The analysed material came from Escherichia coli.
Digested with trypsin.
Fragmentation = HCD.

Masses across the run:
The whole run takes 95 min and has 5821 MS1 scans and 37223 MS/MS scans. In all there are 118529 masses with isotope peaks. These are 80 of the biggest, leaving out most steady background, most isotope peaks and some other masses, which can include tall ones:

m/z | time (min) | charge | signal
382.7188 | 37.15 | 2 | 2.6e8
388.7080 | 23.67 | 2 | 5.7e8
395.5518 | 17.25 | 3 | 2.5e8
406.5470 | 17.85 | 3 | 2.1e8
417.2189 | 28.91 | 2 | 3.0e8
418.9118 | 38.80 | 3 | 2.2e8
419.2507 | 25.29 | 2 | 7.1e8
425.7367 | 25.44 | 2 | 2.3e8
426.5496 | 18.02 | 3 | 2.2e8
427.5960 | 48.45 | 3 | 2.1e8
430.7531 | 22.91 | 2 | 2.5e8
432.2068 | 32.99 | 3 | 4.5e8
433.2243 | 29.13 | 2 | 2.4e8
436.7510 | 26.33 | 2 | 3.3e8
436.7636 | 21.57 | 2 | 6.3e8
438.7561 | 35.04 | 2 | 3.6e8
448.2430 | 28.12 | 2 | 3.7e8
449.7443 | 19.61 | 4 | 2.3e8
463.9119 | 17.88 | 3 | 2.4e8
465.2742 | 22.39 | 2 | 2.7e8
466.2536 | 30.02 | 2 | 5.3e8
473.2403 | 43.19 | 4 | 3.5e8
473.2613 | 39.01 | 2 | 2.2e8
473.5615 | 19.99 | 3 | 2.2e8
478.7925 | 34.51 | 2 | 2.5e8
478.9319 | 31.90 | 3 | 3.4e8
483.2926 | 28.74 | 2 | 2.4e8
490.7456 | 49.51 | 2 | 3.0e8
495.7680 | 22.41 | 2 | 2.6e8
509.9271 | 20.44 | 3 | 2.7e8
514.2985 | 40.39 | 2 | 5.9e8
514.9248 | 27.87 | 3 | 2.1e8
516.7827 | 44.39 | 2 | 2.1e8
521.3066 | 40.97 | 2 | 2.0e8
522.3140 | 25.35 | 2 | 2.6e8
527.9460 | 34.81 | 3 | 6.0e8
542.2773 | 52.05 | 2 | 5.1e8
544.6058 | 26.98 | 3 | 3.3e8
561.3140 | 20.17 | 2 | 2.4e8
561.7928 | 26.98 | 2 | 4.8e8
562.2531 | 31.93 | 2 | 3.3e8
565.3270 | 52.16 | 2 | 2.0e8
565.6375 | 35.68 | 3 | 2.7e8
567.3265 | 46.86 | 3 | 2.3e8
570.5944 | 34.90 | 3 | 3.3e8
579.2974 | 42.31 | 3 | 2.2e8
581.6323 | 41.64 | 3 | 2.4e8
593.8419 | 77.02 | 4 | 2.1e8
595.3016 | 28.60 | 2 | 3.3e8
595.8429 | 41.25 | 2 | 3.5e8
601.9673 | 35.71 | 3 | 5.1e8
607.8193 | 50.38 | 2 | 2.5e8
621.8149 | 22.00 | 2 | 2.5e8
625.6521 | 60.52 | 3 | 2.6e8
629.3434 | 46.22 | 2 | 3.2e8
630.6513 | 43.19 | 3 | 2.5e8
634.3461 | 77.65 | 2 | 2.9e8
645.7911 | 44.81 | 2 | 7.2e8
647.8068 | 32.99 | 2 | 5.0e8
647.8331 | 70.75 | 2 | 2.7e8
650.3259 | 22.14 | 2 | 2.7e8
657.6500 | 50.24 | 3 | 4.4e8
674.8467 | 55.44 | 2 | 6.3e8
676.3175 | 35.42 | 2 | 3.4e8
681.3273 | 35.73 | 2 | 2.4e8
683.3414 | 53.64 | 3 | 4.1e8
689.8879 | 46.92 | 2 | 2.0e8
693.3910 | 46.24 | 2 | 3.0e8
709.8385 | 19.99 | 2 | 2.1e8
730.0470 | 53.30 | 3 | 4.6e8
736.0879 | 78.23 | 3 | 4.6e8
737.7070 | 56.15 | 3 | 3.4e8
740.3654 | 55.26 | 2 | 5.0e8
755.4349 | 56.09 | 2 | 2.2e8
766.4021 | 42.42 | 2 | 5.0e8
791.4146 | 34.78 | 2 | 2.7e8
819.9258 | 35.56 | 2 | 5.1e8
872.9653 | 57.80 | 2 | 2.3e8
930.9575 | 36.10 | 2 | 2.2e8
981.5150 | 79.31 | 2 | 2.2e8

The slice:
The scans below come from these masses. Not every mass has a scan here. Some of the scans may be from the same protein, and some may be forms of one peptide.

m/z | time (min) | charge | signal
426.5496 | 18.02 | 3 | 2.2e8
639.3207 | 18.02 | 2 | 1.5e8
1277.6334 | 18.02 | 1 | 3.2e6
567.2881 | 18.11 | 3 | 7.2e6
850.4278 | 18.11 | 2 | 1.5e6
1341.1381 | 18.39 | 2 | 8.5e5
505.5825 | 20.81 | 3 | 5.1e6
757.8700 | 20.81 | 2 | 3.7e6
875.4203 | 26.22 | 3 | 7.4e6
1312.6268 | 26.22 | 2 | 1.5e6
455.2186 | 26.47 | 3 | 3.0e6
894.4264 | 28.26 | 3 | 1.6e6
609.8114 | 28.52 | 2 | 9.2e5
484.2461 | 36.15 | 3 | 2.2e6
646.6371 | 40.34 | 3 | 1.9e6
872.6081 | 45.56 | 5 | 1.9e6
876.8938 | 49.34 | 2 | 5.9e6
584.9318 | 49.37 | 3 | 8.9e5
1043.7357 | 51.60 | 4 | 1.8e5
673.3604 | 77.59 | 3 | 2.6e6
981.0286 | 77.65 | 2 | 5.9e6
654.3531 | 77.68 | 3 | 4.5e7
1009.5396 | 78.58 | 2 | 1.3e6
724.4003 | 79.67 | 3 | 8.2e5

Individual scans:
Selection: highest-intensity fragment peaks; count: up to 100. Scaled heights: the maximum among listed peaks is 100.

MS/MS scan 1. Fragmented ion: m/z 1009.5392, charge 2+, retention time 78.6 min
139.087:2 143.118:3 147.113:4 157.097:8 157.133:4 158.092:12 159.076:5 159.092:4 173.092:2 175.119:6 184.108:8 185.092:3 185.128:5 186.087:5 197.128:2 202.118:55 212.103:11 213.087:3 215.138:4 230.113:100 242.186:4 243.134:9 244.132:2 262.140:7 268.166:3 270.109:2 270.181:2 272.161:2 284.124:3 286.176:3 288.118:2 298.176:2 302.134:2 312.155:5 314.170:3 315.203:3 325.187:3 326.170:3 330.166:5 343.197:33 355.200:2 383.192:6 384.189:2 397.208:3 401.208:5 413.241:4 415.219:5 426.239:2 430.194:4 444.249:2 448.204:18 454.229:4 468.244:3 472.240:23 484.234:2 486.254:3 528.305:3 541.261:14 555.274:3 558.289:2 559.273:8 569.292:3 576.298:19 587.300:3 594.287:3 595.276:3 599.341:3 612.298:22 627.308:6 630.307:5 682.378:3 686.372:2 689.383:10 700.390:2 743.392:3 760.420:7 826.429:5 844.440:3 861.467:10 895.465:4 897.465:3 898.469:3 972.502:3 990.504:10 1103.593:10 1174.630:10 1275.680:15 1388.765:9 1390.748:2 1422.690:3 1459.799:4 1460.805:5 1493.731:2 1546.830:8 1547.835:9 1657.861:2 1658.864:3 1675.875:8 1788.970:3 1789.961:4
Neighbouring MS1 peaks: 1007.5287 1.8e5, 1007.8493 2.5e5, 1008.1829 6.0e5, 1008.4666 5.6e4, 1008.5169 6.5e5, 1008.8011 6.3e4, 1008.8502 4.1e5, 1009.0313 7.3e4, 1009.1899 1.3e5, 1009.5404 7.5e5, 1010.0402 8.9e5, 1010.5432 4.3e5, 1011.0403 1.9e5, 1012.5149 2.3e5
Call: [+57.0215]-TAIESALTALETALKGEDK
Est. probability: 85%
Labelled peaks: 147.113 = y1, 262.140 = y2, 448.204 = y4, 576.298 = y5, 689.383 = y6, 760.420 = y7, 861.467 = y8, 990.504 = y9, 1103.593 = y10, 1174.630 = y11, 1275.680 = y12, 1388.765 = y13, 1459.799 = y14, 1546.830 = y15, 1675.875 = y16, 1788.970 = y17, 159.076 = b1, 230.113 = b2, 343.197 = b3, 472.240 = b4, 559.273 = b5, 630.307 = b6, 743.392 = b7, 844.440 = b8, 244.132 = y2-18, 430.194 = y4-18, 558.289 = y5-18, 972.502 = y9-18, 686.372 = y13-17(2+), 1657.861 = y16-18, 212.103 = b2-18, 325.187 = b3-18, 454.229 = b4-18, 541.261 = b5-18, 612.298 = b6-18, 826.429 = b8-18, 897.465 = b9-18, 202.118 = a2, 315.203 = a3, 157.133 = internal AI-28, 173.092 = internal TA, 185.128 = internal AI, 197.128 = internal LT-18, 215.138 = internal LT, 242.186 = internal LK, 243.134 = internal IE, 268.166 = internal ALT-18, 270.109 = internal ESA-18, 272.161 = internal SAL, 284.124 = internal ETA-18, 286.176 = internal ALT, 288.118 = internal ESA, 302.134 = internal ETA, 312.155 = internal IES-18, 314.170 = internal AIE, 330.166 = internal IES, 415.219 = internal TALE, 1460.805 = y14+i, 1547.835 = y15+i, 1658.864 = y16-18+i, 1789.961 = y17+i

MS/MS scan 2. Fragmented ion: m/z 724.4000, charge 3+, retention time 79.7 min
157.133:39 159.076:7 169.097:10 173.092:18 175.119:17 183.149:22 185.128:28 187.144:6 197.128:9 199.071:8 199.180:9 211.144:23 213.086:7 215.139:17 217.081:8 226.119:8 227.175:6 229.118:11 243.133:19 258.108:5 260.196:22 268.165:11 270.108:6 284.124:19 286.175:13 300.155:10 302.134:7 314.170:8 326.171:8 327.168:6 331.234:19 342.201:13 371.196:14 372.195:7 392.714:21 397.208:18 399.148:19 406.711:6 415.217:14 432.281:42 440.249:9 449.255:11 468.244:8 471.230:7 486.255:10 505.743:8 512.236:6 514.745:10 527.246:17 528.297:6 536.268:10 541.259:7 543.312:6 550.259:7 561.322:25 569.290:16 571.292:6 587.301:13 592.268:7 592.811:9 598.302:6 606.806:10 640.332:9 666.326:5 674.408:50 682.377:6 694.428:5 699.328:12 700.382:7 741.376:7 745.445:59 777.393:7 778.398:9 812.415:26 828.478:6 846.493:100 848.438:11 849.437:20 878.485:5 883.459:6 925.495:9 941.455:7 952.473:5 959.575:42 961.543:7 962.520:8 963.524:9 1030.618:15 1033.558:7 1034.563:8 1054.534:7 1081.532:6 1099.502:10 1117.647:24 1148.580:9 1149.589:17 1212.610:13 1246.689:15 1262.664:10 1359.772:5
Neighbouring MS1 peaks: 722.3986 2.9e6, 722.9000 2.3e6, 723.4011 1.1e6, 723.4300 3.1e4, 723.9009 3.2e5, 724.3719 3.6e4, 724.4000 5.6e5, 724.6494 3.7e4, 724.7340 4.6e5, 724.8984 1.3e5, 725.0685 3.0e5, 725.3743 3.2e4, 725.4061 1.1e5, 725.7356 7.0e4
Call: LPADDKTAIESALTALETALK
Est. probability: 99%
Labelled peaks: 260.196 = y2, 331.234 = y3, 432.281 = y4, 561.322 = y5, 674.408 = y6, 745.445 = y7, 846.493 = y8, 959.575 = y9, 1030.618 = y10, 1117.647 = y11, 1246.689 = y12, 1359.772 = y13, 211.144 = b2, 397.208 = b4, 512.236 = b5, 640.332 = b6, 741.376 = b7, 371.196 = b7(2+), 812.415 = b8, 406.711 = b8(2+), 925.495 = b9, 1054.534 = b10, 571.292 = b11(2+), 1212.610 = b12, 606.806 = b12(2+), 543.312 = y5-18, 828.478 = y8-18, 183.149 = a2, 157.133 = internal AI-28, 159.076 = internal SA, 169.097 = internal PA, 173.092 = internal TA, 185.128 = internal AI, 187.144 = internal LT-28, 197.128 = internal LT-18, 199.071 = internal ES-18, 215.139 = internal LT, 217.081 = internal ES, 243.133 = internal IE, 268.165 = internal TAI-18, 284.124 = internal PAD, 286.175 = internal TAI, 302.134 = internal ETA, 314.170 = internal AIE, 399.148 = internal PADD, 415.217 = internal TAIE, 527.246 = internal PADDK

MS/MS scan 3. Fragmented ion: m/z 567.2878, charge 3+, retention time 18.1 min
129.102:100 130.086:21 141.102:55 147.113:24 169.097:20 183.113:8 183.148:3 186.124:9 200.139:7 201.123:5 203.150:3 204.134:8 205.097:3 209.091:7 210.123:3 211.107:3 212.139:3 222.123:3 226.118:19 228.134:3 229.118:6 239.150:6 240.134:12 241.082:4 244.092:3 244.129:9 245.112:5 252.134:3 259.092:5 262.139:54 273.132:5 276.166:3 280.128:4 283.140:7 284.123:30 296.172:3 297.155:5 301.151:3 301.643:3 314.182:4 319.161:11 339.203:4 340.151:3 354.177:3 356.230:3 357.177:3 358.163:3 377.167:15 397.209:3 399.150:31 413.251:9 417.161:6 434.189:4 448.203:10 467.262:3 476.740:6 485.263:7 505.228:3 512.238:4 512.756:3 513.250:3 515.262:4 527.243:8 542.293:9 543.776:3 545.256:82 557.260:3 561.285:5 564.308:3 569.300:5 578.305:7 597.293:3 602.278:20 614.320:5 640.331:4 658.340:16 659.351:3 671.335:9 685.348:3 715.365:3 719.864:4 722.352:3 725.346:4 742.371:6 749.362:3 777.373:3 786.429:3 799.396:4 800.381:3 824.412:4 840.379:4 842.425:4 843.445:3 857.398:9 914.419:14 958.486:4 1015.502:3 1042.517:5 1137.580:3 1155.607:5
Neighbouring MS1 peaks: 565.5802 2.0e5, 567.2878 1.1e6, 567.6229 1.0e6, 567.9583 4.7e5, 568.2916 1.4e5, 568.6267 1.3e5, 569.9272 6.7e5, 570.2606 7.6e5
Call: [+57.0215]-KQVEEAGDKLPADDK
Est. probability: 55%
Alternatives: K[+57.0215]QVEEAGDKLPADDK (15%)
Labelled peaks (top candidate): 147.113 = y1, 262.139 = y2, 377.167 = y3, 448.203 = y4, 545.256 = y5, 273.132 = y5(2+), 658.340 = y6, 786.429 = y7, 958.486 = y9, 515.262 = y10(2+), 186.124 = b1, 314.182 = b2, 413.251 = b3, 542.293 = b4, 671.335 = b5, 742.371 = b6, 799.396 = b7, 914.419 = b8, 1042.517 = b9, 1155.607 = b10, 578.305 = b10(2+), 719.864 = b13(2+), 777.373 = b14(2+), 129.102 = y1-18, 130.086 = y1-17, 244.129 = y2-18, 245.112 = y2-17, 527.243 = y5-18, 640.331 = y6-18, 749.362 = y14-17(2+), 296.172 = b2-18, 297.155 = b2-17, 725.346 = b6-17, 512.756 = b9-18(2+), 513.250 = b9-17(2+), 1137.580 = b10-18, 569.300 = b10-18(2+), 561.285 = precursor-18(3+), 141.102 = internal PA-28, 169.097 = internal PA, 200.139 = internal QV-28, 201.123 = internal VE-28, 211.107 = internal VE-18, 228.134 = internal QV, 229.118 = internal VE, 241.082 = internal EE-18, 244.092 = internal AGD, 259.092 = internal EE, 284.123 = internal PAD, 301.151 = internal GDK, 340.151 = internal VEE-18, 357.177 = internal QVE, 358.163 = internal VEE, 397.209 = internal LPAD, 399.150 = internal PADD

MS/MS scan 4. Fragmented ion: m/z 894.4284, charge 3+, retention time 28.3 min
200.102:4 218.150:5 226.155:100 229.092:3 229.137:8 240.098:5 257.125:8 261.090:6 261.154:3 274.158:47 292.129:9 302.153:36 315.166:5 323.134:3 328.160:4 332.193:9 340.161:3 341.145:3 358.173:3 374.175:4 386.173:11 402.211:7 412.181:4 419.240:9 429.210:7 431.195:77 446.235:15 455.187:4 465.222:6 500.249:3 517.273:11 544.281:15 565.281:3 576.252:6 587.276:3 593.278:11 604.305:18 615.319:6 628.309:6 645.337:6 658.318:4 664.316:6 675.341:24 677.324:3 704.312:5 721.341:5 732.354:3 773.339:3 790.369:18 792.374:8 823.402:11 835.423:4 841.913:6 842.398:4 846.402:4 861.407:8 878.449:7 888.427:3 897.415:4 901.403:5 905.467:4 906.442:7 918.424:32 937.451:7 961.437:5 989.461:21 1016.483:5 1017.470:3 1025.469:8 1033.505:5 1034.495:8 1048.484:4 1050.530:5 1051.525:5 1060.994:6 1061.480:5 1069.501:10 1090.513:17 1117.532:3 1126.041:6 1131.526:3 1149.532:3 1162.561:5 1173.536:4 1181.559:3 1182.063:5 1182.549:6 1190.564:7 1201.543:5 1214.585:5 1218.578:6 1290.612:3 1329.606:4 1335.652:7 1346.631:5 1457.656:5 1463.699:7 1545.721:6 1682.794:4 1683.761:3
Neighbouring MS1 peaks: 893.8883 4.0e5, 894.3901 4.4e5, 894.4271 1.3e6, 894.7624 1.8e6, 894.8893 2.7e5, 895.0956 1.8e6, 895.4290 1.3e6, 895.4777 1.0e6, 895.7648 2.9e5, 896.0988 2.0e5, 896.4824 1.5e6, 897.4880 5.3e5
Call: [+57.0215]-LMEIAQQQHAQQQTAGADASANNAK
Est. probability: 70%
Labelled peaks: 218.150 = y2, 332.193 = y3, 446.235 = y4, 517.273 = y5, 604.305 = y6, 675.341 = y7, 790.369 = y8, 861.407 = y9, 918.424 = y10, 989.461 = y11, 1090.513 = y12, 1218.578 = y13, 1346.631 = y14, 1545.721 = y16, 1682.794 = y17, 1069.501 = y21(2+), 1126.041 = y22(2+), 1190.564 = y23(2+), 302.153 = b2, 431.195 = b3, 544.281 = b4, 615.319 = b5, 1335.652 = b11, 1463.699 = b12, 732.354 = b12(2+), 315.166 = y3-17, 429.210 = y4-17, 500.249 = y5-17, 587.276 = y6-17, 658.318 = y7-17, 773.339 = y8-17, 901.403 = y10-17, 1201.543 = y13-17, 1329.606 = y14-17, 1457.656 = y15-17, 897.415 = y18-17(2+), 961.437 = y19-17(2+), 1025.469 = y20-17(2+), 1060.994 = y21-17(2+), 1117.532 = y22-17(2+), 1181.559 = y23-18(2+), 1182.063 = y23-17(2+), 937.451 = b17-18(2+), 274.158 = a2, 888.427 = precursor-18(3+), 200.102 = internal AQ, 229.092 = internal NN, 257.125 = internal QQ, 261.090 = internal ME, 328.160 = internal AQQ, 340.161 = internal QQT-18, 358.173 = internal QQT, 374.175 = internal MEI, 465.222 = internal QQHA

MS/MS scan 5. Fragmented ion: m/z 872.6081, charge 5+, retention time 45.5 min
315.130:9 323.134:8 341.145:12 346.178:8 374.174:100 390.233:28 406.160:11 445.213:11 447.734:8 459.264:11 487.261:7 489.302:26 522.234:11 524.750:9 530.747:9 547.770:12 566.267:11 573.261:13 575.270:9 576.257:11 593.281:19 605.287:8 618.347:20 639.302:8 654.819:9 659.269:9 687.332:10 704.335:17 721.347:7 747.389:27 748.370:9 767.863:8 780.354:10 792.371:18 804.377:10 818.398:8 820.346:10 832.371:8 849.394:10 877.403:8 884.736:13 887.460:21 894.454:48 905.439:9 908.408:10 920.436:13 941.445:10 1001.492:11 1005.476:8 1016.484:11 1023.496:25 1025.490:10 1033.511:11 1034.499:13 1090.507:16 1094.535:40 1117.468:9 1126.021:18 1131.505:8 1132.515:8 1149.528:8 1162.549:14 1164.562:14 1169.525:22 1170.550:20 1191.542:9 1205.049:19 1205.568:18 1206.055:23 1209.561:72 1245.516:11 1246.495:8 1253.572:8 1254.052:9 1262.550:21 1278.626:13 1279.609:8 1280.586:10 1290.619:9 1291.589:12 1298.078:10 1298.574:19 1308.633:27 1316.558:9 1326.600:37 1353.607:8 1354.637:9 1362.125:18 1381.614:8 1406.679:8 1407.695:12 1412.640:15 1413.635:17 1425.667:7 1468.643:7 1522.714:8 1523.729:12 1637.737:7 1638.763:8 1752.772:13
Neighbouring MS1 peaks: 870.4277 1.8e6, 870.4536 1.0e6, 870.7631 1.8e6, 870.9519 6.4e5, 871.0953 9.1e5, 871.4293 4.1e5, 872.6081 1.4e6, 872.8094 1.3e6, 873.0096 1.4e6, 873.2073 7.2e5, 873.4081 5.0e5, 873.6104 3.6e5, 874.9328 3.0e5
Call: LMEIAQQQHAQQQTAGADASANNAKDDDVVDAEFEEVKDK as its M+1 isotope
Est. probability: 90%
Labelled peaks: 390.233 = y3, 489.302 = y4, 618.347 = y5, 747.389 = y6, 894.454 = y7, 447.734 = y7(2+), 1023.496 = y8, 1094.535 = y9, 547.770 = y9(2+), 1209.561 = y10, 605.287 = y10(2+), 1308.633 = y11, 654.819 = y11(2+), 1407.695 = y12, 1522.714 = y13, 1637.737 = y14, 1752.772 = y15, 1090.507 = y19(2+), 1126.021 = y20(2+), 1169.525 = y21(2+), 1205.049 = y22(2+), 1262.550 = y23(2+), 1298.078 = y24(2+), 1326.600 = y25(2+), 884.736 = y25(3+), 1362.125 = y26(2+), 908.408 = y26(3+), 1412.640 = y27(2+), 374.174 = b3, 487.261 = b4, 1278.626 = b11, 1406.679 = b12, 767.863 = b13(2+), 818.398 = b14(2+), 1005.476 = y8-18, 1191.542 = y10-18, 1290.619 = y11-18, 1291.589 = y11-17, 1253.572 = y23-18(2+), 1254.052 = y23-17(2+), 1353.607 = y26-17(2+), 346.178 = a3, 459.264 = a4, 315.130 = internal AGAD, 406.160 = internal EFE, 445.213 = internal MEIA, 1298.574 = y24(2+)+i, 1523.729 = y13+i

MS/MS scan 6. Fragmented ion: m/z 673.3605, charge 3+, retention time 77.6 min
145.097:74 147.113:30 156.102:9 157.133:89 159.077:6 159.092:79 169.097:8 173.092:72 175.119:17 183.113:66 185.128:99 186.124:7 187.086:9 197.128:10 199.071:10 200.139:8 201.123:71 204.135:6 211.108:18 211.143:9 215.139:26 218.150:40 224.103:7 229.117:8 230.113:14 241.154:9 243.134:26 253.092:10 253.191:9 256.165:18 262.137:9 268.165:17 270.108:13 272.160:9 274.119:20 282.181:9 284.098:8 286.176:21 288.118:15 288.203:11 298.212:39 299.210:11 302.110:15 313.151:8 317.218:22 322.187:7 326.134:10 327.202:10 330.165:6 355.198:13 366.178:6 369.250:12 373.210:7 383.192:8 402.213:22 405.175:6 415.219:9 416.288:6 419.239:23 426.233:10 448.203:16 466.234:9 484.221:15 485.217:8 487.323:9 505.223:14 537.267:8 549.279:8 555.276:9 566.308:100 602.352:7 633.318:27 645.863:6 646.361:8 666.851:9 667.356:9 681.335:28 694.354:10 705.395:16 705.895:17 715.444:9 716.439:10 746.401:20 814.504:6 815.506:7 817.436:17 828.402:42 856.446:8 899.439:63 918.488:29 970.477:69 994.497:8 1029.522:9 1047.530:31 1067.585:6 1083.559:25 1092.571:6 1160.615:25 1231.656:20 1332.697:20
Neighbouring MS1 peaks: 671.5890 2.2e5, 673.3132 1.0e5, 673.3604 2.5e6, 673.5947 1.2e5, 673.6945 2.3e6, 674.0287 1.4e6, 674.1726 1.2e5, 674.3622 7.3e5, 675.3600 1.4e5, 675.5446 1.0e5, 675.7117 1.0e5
Call: TAIESALTALETALKGE[+57.0215]DK
Est. probability: 50%
Alternatives: TAIESALTALETALK[+57.0215]GEDK (20%); TAIESALTALETALKGED[+57.0215]K (5%)
Labelled peaks (top candidate): 147.113 = y1, 262.137 = y2, 448.203 = y3, 505.223 = y4, 633.318 = y5, 746.401 = y6, 817.436 = y7, 918.488 = y8, 1047.530 = y9, 1160.615 = y10, 1231.656 = y11, 1332.697 = y12, 666.851 = y12(2+), 173.092 = b2, 286.176 = b3, 415.219 = b4, 1029.522 = y9-18, 268.165 = b3-18, 555.276 = b6-18, 145.097 = a2, 667.356 = precursor-18(3+), 270.108 = internal ESA-18, 272.160 = internal SAL, 288.118 = internal ESA, 299.210 = internal LKG, 330.165 = internal IES, 373.210 = internal SALT

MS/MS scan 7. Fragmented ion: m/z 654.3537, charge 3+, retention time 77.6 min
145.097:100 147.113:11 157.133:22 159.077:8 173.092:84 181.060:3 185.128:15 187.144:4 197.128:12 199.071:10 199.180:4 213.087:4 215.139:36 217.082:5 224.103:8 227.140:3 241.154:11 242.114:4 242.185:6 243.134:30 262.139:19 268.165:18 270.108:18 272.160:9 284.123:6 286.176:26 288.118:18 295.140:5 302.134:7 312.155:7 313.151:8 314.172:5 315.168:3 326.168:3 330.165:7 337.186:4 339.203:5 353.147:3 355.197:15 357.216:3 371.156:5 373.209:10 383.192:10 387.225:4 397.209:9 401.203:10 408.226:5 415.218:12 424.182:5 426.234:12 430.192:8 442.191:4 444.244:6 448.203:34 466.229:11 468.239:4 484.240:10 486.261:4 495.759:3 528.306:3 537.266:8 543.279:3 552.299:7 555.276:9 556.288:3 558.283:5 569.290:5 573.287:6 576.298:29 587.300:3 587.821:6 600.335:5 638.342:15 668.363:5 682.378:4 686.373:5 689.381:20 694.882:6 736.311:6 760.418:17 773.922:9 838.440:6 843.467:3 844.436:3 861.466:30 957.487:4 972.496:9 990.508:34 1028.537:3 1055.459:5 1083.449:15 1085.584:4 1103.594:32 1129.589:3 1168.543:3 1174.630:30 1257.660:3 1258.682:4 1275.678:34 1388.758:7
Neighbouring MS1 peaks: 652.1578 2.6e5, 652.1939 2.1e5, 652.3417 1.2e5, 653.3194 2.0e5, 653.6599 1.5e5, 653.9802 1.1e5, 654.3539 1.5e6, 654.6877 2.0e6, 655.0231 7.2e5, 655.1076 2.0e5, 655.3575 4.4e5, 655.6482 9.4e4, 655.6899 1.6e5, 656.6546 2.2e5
Against scan 1, this peptide measures about 57.02 Da lighter. Shared peaks include that scan's y6, y7, y8, y9, y10, y11, y12 and y13. Shifted by that mass: scan 1's b2 to 173.092, b3 to 286.176, b4 to 415.218, b6 to 573.287, b7 to 686.373.
Call: TAIESALTALETALKGEDK
Est. probability: 99%
Labelled peaks: 147.113 = y1, 262.139 = y2, 448.203 = y4, 576.298 = y5, 689.381 = y6, 760.418 = y7, 861.466 = y8, 990.508 = y9, 495.759 = y9(2+), 1103.594 = y10, 552.299 = y10(2+), 1174.630 = y11, 587.821 = y11(2+), 1275.678 = y12, 638.342 = y12(2+), 1388.758 = y13, 694.882 = y13(2+), 773.922 = y15(2+), 838.440 = y16(2+), 173.092 = b2, 286.176 = b3, 415.218 = b4, 573.287 = b6, 686.373 = b7, 430.192 = y4-18, 558.283 = y5-18, 844.436 = y8-17, 972.496 = y9-18, 1085.584 = y10-18, 1257.660 = y12-18, 268.165 = b3-18, 397.209 = b4-18, 484.240 = b5-18, 555.276 = b6-18, 668.363 = b7-18, 145.097 = a2, 387.225 = a4, 157.133 = internal AI-28, 159.077 = internal SA, 185.128 = internal AI, 187.144 = internal LT-28, 197.128 = internal LT-18, 199.071 = internal ES-18, 215.139 = internal LT, 217.082 = internal ES, 242.185 = internal LK, 243.134 = internal IE, 270.108 = internal ESA-18, 272.160 = internal SAL, 284.123 = internal ETA-18, 288.118 = internal ESA, 302.134 = internal ETA, 312.155 = internal IES-18, 314.172 = internal AIE, 315.168 = internal KGE, 330.165 = internal IES, 357.216 = internal ALTA, 373.209 = internal SALT, 401.203 = internal AIES

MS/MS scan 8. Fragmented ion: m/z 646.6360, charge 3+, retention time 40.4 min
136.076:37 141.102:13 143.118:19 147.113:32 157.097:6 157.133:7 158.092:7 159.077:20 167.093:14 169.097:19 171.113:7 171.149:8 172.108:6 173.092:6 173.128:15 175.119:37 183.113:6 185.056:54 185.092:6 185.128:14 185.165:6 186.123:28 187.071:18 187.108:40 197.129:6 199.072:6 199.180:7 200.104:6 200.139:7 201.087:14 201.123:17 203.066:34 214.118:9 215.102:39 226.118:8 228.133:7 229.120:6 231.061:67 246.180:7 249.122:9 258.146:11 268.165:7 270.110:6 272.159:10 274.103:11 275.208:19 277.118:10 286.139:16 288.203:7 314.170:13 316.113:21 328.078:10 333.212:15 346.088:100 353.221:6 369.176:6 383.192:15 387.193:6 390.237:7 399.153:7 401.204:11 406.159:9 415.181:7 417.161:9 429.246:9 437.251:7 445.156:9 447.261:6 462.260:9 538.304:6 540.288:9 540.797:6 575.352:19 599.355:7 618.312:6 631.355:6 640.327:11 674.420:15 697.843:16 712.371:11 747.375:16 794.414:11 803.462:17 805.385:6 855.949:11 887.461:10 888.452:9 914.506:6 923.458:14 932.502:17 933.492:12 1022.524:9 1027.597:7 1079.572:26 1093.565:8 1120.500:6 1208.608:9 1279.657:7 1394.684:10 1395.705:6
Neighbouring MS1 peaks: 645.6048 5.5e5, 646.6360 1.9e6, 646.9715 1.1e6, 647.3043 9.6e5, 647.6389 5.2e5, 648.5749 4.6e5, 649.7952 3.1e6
Call: DDDVVDAEFEEVK[+57.0215]DKK
Est. probability: 35%
Alternatives: DDDVVDAEFEEVKD[+57.0215]KK (35%)
Labelled peaks (top candidate): 147.113 = y1, 275.208 = y2, 390.237 = y3, 575.352 = y4, 674.420 = y5, 803.462 = y6, 932.502 = y7, 1079.572 = y8, 540.288 = y8(2+), 1208.608 = y9, 1279.657 = y10, 640.327 = y10(2+), 1394.684 = y11, 697.843 = y11(2+), 747.375 = y12(2+), 231.061 = b2, 346.088 = b3, 445.156 = b4, 187.108 = y3-17(2+), 328.078 = b3-18, 203.066 = a2, 417.161 = a4, 286.139 = internal VDA, 314.170 = internal DVV, 316.113 = internal DAE, 406.159 = internal EFE, 415.181 = internal VDAE, 429.246 = internal K[+57.0215]DK

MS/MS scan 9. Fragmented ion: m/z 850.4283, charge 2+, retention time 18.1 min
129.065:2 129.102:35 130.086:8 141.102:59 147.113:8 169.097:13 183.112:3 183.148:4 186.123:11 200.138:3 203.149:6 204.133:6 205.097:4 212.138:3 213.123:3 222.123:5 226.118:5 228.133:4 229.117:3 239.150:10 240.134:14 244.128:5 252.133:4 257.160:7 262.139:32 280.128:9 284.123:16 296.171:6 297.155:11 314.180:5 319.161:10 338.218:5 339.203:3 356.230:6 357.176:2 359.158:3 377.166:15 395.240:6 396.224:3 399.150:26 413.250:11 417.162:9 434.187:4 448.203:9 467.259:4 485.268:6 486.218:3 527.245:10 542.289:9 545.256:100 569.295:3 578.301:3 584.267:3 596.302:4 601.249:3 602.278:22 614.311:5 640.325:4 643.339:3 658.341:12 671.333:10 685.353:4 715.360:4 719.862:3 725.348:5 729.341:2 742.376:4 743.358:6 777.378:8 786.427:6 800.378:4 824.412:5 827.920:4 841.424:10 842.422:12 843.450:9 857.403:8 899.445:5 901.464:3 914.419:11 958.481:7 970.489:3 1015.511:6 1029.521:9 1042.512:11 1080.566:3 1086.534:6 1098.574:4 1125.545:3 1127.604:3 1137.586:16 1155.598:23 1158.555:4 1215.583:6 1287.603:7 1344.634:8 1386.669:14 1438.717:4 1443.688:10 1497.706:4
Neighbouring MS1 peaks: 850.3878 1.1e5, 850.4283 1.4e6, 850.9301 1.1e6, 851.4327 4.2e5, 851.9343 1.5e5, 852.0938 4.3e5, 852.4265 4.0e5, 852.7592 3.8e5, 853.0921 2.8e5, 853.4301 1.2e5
Call: [+57.0215]-KQVEEAGDKLPADDK
Est. probability: 45%
Alternatives: K[+57.0215]QVEEAGDKLPADDK (15%); KQVEEAGDK[+57.0215]LPADDK (5%); KQVEEAGD[+57.0215]KLPADDK (5%)
Labelled peaks (top candidate): 147.113 = y1, 262.139 = y2, 377.166 = y3, 448.203 = y4, 545.256 = y5, 658.341 = y6, 786.427 = y7, 901.464 = y8, 958.481 = y9, 1029.521 = y10, 1158.555 = y11, 1287.603 = y12, 1386.669 = y13, 186.123 = b1, 314.180 = b2, 413.250 = b3, 542.289 = b4, 671.333 = b5, 742.376 = b6, 914.419 = b8, 1042.512 = b9, 1155.598 = b10, 578.301 = b10(2+), 1438.717 = b13, 719.862 = b13(2+), 777.378 = b14(2+), 129.102 = y1-18, 130.086 = y1-17, 244.128 = y2-18, 359.158 = y3-18, 527.245 = y5-18, 640.325 = y6-18, 1497.706 = y14-17, 296.171 = b2-18, 297.155 = b2-17, 395.240 = b3-18, 396.224 = b3-17, 725.348 = b6-17, 1137.586 = b10-18, 569.295 = b10-18(2+), 643.339 = a5, 1127.604 = a10, 841.424 = precursor-18(2+), 129.065 = internal AG, 141.102 = internal PA-28, 169.097 = internal PA, 200.138 = internal QV-28, 228.133 = internal QV, 229.117 = internal VE, 284.123 = internal PAD, 357.176 = internal QVE, 399.150 = internal PADD, 486.218 = internal QVEE

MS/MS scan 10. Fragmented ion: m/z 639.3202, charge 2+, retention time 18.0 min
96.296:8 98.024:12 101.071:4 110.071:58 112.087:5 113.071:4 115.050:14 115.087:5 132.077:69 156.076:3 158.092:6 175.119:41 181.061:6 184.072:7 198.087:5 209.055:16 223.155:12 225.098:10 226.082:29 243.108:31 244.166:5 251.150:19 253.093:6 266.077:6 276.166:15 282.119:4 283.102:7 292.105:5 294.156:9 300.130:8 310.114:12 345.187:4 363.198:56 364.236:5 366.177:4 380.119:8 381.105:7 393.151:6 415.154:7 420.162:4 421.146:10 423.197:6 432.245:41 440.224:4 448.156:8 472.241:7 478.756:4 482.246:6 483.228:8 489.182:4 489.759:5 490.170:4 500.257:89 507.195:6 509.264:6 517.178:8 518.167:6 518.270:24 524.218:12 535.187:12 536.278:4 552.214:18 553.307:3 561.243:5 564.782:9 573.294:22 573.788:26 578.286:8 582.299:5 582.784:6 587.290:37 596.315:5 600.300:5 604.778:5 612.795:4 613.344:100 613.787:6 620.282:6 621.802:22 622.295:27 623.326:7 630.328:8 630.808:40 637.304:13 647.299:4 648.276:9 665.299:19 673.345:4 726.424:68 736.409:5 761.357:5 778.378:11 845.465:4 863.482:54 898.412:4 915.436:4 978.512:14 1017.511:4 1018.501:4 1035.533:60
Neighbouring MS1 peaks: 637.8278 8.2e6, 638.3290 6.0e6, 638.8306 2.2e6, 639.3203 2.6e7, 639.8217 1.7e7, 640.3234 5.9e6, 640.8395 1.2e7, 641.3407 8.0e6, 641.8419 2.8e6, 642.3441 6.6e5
Call: NQGDHLLHSTR
Est. probability: 99%
Labelled peaks: 175.119 = y1, 276.166 = y2, 363.198 = y3, 500.257 = y4, 613.344 = y5, 726.424 = y6, 863.482 = y7, 432.245 = y7(2+), 978.512 = y8, 489.759 = y8(2+), 1035.533 = y9, 518.270 = y9(2+), 582.299 = y10(2+), 243.108 = b2, 300.130 = b3, 415.154 = b4, 552.214 = b5, 665.299 = b6, 778.378 = b7, 915.436 = b8, 158.092 = y1-17, 345.187 = y3-18, 482.246 = y4-18, 483.228 = y4-17, 596.315 = y5-17, 845.465 = y7-18, 1017.511 = y9-18, 1018.501 = y9-17, 509.264 = y9-18(2+), 573.294 = y10-18(2+), 573.788 = y10-17(2+), 225.098 = b2-18, 226.082 = b2-17, 282.119 = b3-18, 283.102 = b3-17, 535.187 = b5-17, 648.276 = b6-17, 761.357 = b7-17, 898.412 = b8-17, 524.218 = a5, 637.304 = a6, 630.808 = precursor-17(2+), 223.155 = internal HL-28, 251.150 = internal HL, 253.093 = internal DH, 310.114 = internal GDH, 364.236 = internal HLL, 366.177 = internal DHL, 423.197 = internal GDHL, 101.071 = imm(Q), 110.071 = imm(H), 112.087 = imm(R-17)

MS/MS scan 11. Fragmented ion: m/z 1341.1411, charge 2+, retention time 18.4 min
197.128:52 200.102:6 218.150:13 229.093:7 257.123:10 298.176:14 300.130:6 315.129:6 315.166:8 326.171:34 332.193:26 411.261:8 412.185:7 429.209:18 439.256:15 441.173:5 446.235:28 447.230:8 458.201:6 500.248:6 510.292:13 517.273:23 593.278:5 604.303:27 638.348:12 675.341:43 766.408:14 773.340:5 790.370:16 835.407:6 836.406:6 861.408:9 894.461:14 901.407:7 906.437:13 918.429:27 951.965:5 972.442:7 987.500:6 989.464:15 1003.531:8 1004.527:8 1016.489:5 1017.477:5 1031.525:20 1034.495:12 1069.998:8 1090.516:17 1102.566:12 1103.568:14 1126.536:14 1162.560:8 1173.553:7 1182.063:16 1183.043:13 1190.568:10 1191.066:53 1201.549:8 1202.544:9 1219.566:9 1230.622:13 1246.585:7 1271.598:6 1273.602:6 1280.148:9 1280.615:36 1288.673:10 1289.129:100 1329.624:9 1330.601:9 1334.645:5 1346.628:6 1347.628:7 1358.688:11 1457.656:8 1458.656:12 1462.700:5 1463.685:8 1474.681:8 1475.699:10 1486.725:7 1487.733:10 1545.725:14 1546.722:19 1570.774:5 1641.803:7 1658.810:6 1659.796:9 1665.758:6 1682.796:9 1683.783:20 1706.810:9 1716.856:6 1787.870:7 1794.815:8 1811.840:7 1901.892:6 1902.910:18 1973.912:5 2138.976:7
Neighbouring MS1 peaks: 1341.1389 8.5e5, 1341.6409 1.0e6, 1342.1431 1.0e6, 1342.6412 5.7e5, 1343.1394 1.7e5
Call: [+57.0215]-LMEIAQQQHAQQQTAGADASANNAK
Est. probability: 50%
Labelled peaks: 218.150 = y2, 332.193 = y3, 446.235 = y4, 517.273 = y5, 604.303 = y6, 675.341 = y7, 790.370 = y8, 861.408 = y9, 918.429 = y10, 989.464 = y11, 1090.516 = y12, 1346.628 = y14, 1474.681 = y15, 1545.725 = y16, 1682.796 = y17, 1190.568 = y23(2+), 315.166 = y3-17, 429.209 = y4-17, 500.248 = y5-17, 773.340 = y8-17, 901.407 = y10-17, 972.442 = y11-17, 1201.549 = y13-17, 1457.656 = y15-17, 1665.758 = y17-17, 1182.063 = y23-17(2+), 200.102 = internal AGA, 300.130 = internal ANN, 315.129 = internal AGAD, 1202.544 = y13-17+i, 1347.628 = y14+i, 1458.656 = y15-17+i, 1546.722 = y16+i

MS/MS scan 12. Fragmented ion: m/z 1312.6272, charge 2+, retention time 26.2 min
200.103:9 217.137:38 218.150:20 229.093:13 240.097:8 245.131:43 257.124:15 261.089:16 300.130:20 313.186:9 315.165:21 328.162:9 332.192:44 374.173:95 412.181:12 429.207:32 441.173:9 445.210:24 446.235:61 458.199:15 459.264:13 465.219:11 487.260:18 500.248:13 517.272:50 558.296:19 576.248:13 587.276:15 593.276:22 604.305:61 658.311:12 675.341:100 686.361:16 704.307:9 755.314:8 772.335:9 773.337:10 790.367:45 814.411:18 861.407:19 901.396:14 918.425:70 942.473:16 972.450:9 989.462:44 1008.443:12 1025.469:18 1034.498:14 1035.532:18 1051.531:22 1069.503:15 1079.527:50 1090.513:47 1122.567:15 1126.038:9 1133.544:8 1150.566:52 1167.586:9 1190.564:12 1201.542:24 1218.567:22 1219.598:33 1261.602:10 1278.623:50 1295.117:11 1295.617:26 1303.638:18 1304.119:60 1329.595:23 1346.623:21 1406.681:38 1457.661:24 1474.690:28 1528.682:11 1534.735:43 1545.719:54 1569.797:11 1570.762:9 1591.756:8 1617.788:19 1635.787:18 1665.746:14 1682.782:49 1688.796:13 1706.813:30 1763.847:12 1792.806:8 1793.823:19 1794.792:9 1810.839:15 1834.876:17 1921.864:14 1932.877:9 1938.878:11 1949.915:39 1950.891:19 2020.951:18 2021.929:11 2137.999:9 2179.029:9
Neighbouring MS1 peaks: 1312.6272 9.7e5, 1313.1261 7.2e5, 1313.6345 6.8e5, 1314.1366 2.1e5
Call: LMEIAQQQHAQQQTAGADASANNAK
Est. probability: 99%
Labelled peaks: 218.150 = y2, 332.192 = y3, 446.235 = y4, 517.272 = y5, 604.305 = y6, 675.341 = y7, 790.367 = y8, 861.407 = y9, 918.425 = y10, 989.462 = y11, 1090.513 = y12, 1218.567 = y13, 1346.623 = y14, 1474.690 = y15, 1545.719 = y16, 1682.782 = y17, 1810.839 = y18, 1938.878 = y19, 2137.999 = y21, 1069.503 = y21(2+), 1126.038 = y22(2+), 1190.564 = y23(2+), 245.131 = b2, 374.173 = b3, 487.260 = b4, 558.296 = b5, 814.411 = b7, 942.473 = b8, 1079.527 = b9, 1150.566 = b10, 1278.623 = b11, 1406.681 = b12, 1534.735 = b13, 1635.787 = b14, 1706.813 = b15, 1763.847 = b16, 1834.876 = b17, 1949.915 = b18, 2020.951 = b19, 2179.029 = b21, 315.165 = y3-17, 429.207 = y4-17, 500.248 = y5-17, 587.276 = y6-17, 658.311 = y7-17, 773.337 = y8-17, 901.396 = y10-17, 1201.542 = y13-17, 1329.595 = y14-17, 1457.661 = y15-17, 1528.682 = y16-17, 1665.746 = y17-17, 1793.823 = y18-17, 1921.864 = y19-17, 1025.469 = y20-17(2+), 1133.544 = b10-17, 1261.602 = b11-17, 1617.788 = b14-18, 1932.877 = b18-17, 217.137 = a2, 459.264 = a4, 1051.531 = a9, 1122.567 = a10, 1304.119 = precursor-17(2+), 200.103 = internal AQ, 229.093 = internal NN, 257.124 = internal QQ, 261.089 = internal ME, 300.130 = internal ANN, 313.186 = internal IAQ, 328.162 = internal AQQ, 445.210 = internal MEIA, 465.219 = internal QQHA

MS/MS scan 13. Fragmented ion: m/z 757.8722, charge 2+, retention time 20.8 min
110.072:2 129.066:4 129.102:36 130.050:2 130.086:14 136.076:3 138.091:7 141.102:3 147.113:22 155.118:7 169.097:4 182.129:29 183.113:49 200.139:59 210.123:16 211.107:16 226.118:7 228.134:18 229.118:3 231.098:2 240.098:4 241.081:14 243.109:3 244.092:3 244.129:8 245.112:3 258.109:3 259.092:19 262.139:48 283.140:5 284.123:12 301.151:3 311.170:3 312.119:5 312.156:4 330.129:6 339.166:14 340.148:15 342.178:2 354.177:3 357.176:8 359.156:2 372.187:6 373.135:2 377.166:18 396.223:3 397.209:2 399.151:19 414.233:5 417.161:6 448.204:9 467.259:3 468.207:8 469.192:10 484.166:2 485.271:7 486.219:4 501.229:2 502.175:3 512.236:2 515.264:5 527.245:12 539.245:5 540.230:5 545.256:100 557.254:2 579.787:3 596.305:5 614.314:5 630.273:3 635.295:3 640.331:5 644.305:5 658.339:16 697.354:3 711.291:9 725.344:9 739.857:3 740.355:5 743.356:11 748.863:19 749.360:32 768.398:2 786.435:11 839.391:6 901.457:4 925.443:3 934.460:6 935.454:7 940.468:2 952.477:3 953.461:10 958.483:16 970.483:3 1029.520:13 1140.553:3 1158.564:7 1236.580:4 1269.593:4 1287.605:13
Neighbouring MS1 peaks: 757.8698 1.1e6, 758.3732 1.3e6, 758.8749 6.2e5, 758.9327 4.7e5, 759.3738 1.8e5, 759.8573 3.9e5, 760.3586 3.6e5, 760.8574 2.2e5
Call: QVEEAGDKLPADDK
Est. probability: 99%
Labelled peaks: 147.113 = y1, 262.139 = y2, 377.166 = y3, 448.204 = y4, 545.256 = y5, 658.339 = y6, 786.435 = y7, 901.457 = y8, 958.483 = y9, 1029.520 = y10, 515.264 = y10(2+), 1158.564 = y11, 579.787 = y11(2+), 1287.605 = y12, 644.305 = y12(2+), 228.134 = b2, 357.176 = b3, 486.219 = b4, 557.254 = b5, 970.483 = b9, 129.102 = y1-18, 130.086 = y1-17, 244.129 = y2-18, 245.112 = y2-17, 359.156 = y3-18, 527.245 = y5-18, 640.331 = y6-18, 940.468 = y9-18, 1140.553 = y11-18, 1269.593 = y12-18, 635.295 = y12-18(2+), 210.123 = b2-18, 211.107 = b2-17, 339.166 = b3-18, 340.148 = b3-17, 468.207 = b4-18, 469.192 = b4-17, 539.245 = b5-18, 540.230 = b5-17, 711.291 = b7-18, 839.391 = b8-18, 952.477 = b9-18, 953.461 = b9-17, 1236.580 = b12-17, 200.139 = a2, 748.863 = precursor-18(2+), 749.360 = precursor-17(2+), 129.066 = internal AG, 141.102 = internal PA-28, 169.097 = internal PA, 229.118 = internal VE, 231.098 = internal EE-28, 240.098 = internal EAG-18, 241.081 = internal EE-18, 244.092 = internal AGD, 258.109 = internal EAG, 259.092 = internal EE, 284.123 = internal PAD, 301.151 = internal GDK, 312.119 = internal EEA-18, 330.129 = internal EEA, 372.187 = internal AGDK, 373.135 = internal EAGD, 397.209 = internal LPAD, 399.151 = internal PADD, 414.233 = internal GDKL

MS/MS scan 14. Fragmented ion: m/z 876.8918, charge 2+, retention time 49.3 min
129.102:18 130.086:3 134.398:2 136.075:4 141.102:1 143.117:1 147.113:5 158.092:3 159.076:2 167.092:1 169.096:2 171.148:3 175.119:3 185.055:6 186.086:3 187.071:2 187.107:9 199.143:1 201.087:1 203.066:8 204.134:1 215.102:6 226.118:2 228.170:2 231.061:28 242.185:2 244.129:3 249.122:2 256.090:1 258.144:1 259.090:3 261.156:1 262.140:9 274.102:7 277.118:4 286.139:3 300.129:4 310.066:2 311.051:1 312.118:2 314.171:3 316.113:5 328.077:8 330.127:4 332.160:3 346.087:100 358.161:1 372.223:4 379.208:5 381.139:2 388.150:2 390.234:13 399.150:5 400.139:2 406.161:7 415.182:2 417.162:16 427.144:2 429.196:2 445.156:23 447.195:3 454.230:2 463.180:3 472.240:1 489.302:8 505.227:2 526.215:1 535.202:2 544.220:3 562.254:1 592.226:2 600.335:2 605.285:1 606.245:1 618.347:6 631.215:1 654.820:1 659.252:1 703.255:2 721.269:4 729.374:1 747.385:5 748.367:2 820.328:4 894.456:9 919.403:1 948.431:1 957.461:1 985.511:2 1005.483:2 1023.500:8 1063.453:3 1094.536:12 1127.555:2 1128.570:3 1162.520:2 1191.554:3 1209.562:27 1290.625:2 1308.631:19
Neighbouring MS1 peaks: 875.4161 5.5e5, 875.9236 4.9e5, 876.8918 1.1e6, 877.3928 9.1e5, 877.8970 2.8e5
Call: DDDVVDAEFEEVKDK
Est. probability: 99%
Labelled peaks: 147.113 = y1, 262.140 = y2, 390.234 = y3, 489.302 = y4, 618.347 = y5, 747.385 = y6, 894.456 = y7, 1023.500 = y8, 1094.536 = y9, 1209.562 = y10, 605.285 = y10(2+), 1308.631 = y11, 654.820 = y11(2+), 231.061 = b2, 346.087 = b3, 445.156 = b4, 544.220 = b5, 659.252 = b6, 129.102 = y1-18, 130.086 = y1-17, 244.129 = y2-18, 372.223 = y3-18, 600.335 = y5-18, 729.374 = y6-18, 1005.483 = y8-18, 1191.554 = y10-18, 1290.625 = y11-18, 328.077 = b3-18, 427.144 = b4-18, 526.215 = b5-18, 203.066 = a2, 417.162 = a4, 159.076 = internal DA-28, 171.148 = internal VV-28, 187.071 = internal DA, 187.107 = internal DV-28, 199.143 = internal VV, 201.087 = internal AE, 215.102 = internal DV, 228.170 = internal VK, 249.122 = internal EF-28, 277.118 = internal EF, 286.139 = internal VDA, 314.171 = internal DVV, 316.113 = internal DAE, 330.127 = internal DDV, 358.161 = internal EEV, 388.150 = internal EFE-18, 406.161 = internal EFE, 415.182 = internal VDAE, 429.196 = internal DDVV, 463.180 = internal DAEF, 472.240 = internal EVKD, 505.227 = internal FEEV, 535.202 = internal EFEE

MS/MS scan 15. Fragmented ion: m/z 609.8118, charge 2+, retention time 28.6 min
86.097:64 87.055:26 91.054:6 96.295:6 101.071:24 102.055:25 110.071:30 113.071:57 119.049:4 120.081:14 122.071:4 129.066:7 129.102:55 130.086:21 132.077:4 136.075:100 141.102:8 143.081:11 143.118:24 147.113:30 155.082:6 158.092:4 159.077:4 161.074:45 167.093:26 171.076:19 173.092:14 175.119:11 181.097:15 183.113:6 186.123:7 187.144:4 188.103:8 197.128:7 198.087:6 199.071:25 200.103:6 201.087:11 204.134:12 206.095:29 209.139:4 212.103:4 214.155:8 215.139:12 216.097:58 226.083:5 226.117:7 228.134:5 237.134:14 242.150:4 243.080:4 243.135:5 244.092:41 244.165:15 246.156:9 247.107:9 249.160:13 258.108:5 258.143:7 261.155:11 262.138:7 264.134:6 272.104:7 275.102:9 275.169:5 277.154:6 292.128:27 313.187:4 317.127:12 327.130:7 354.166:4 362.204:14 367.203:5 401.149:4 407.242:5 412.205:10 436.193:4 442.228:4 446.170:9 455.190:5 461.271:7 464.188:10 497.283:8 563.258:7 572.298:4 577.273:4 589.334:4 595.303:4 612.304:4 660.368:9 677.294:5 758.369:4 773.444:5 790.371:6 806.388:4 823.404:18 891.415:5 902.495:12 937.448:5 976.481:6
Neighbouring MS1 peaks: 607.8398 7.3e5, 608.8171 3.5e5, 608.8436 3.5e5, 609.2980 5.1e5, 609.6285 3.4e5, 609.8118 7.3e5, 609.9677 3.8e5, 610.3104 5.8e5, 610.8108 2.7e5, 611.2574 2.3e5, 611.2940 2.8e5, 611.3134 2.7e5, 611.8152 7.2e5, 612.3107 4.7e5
Call: [+57.0215]-MQELAQVSQK
Est. probability: 75%
Labelled peaks: 147.113 = y1, 275.169 = y2, 362.204 = y3, 461.271 = y4, 589.334 = y5, 660.368 = y6, 773.444 = y7, 902.495 = y8, 317.127 = b2, 446.170 = b3, 129.102 = y1-18, 130.086 = y1-17, 258.143 = y2-17, 572.298 = y5-17, 161.074 = a1, 86.097 = imm(L/I), 101.071 = imm(Q), 102.055 = imm(E)

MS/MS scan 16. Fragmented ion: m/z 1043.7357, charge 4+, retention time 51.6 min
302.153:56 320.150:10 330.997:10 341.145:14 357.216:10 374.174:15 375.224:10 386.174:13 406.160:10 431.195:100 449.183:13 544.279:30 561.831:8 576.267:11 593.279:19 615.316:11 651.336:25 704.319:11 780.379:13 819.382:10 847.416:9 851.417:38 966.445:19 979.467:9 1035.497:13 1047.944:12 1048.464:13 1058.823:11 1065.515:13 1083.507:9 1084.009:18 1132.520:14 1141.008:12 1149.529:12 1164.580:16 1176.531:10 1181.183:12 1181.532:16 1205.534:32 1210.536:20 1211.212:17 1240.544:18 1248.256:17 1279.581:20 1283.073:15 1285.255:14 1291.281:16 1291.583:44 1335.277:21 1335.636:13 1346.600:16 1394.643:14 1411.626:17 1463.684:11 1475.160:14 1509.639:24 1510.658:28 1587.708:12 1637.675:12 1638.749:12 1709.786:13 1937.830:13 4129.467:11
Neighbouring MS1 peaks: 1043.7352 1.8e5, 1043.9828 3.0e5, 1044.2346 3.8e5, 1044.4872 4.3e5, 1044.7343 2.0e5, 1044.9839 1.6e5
Call: [+57.0215]-LMEIAQQQHAQQQTAGADASANNAKDDDVVDAEFEEVK
Est. probability: 75%
Labelled peaks: 375.224 = y3, 651.336 = y5, 780.379 = y6, 851.417 = y7, 966.445 = y8, 1065.515 = y9, 1164.580 = y10, 1394.643 = y12, 1509.639 = y13, 819.382 = y14(2+), 1083.507 = y20(2+), 1141.008 = y21(2+), 1176.531 = y22(2+), 1240.544 = y24(2+), 302.153 = b2, 431.195 = b3, 544.279 = b4, 615.316 = b5, 1335.636 = b11, 1463.684 = b12, 357.216 = y3-18, 1346.600 = y26-17(2+), 374.174 = internal MEI, 406.160 = internal EFE, 1084.009 = y20(2+)+i

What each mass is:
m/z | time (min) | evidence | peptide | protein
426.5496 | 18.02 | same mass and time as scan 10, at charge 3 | NQGDHLLHSTR | dnaK
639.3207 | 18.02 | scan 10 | NQGDHLLHSTR | dnaK
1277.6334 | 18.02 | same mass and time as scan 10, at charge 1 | NQGDHLLHSTR | dnaK
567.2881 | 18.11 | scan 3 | [+57.0215]-KQVEEAGDKLPADDK (uncertain) | dnaK, if the peptide is right
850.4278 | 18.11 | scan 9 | [+57.0215]-KQVEEAGDKLPADDK (only a guess) | dnaK, if the peptide is right
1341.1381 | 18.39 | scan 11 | [+57.0215]-LMEIAQQQHAQQQTAGADASANNAK (uncertain) | dnaK, if the peptide is right
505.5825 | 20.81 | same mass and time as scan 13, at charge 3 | QVEEAGDKLPADDK | dnaK
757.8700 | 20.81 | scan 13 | QVEEAGDKLPADDK | dnaK
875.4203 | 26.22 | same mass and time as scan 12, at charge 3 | LMEIAQQQHAQQQTAGADASANNAK | dnaK
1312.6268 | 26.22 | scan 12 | LMEIAQQQHAQQQTAGADASANNAK | dnaK
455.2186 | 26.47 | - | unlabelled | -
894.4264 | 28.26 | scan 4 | [+57.0215]-LMEIAQQQHAQQQTAGADASANNAK (uncertain) | dnaK, if the peptide is right
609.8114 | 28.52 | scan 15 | [+57.0215]-MQELAQVSQK (uncertain) | dnaK, if the peptide is right
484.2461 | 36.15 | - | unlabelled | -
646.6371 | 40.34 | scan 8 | DDDVVDAEFEEVK[+57.0215]DKK (only a guess) | dnaK, if the peptide is right
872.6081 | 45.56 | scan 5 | LMEIAQQQHAQQQTAGADASANNAKDDDVVDAEFEEVKDK as its M+1 isotope | dnaK
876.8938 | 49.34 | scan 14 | DDDVVDAEFEEVKDK | dnaK
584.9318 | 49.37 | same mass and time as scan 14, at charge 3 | DDDVVDAEFEEVKDK | dnaK
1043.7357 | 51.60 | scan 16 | [+57.0215]-LMEIAQQQHAQQQTAGADASANNAKDDDVVDAEFEEVK (uncertain) | dnaK, if the peptide is right
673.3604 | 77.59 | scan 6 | TAIESALTALETALKGE[+57.0215]DK (only a guess) | dnaK, if the peptide is right
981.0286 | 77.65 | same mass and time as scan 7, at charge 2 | TAIESALTALETALKGEDK | dnaK
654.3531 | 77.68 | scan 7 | TAIESALTALETALKGEDK | dnaK
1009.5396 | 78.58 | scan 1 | [+57.0215]-TAIESALTALETALKGEDK | dnaK
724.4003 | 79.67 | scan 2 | LPADDKTAIESALTALETALK | dnaK

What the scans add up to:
- Scans 1, 2, 5, 7, 10, 12, 13 and 14: 7 peptides of Chaperone protein DnaK (dnaK, P0A6Z0). These scans cover residues 537-547, 549-581 and 598-637 of its 638 residues. Scans 3, 4, 6, 8, 9, 11, 15 and 16 may belong here too.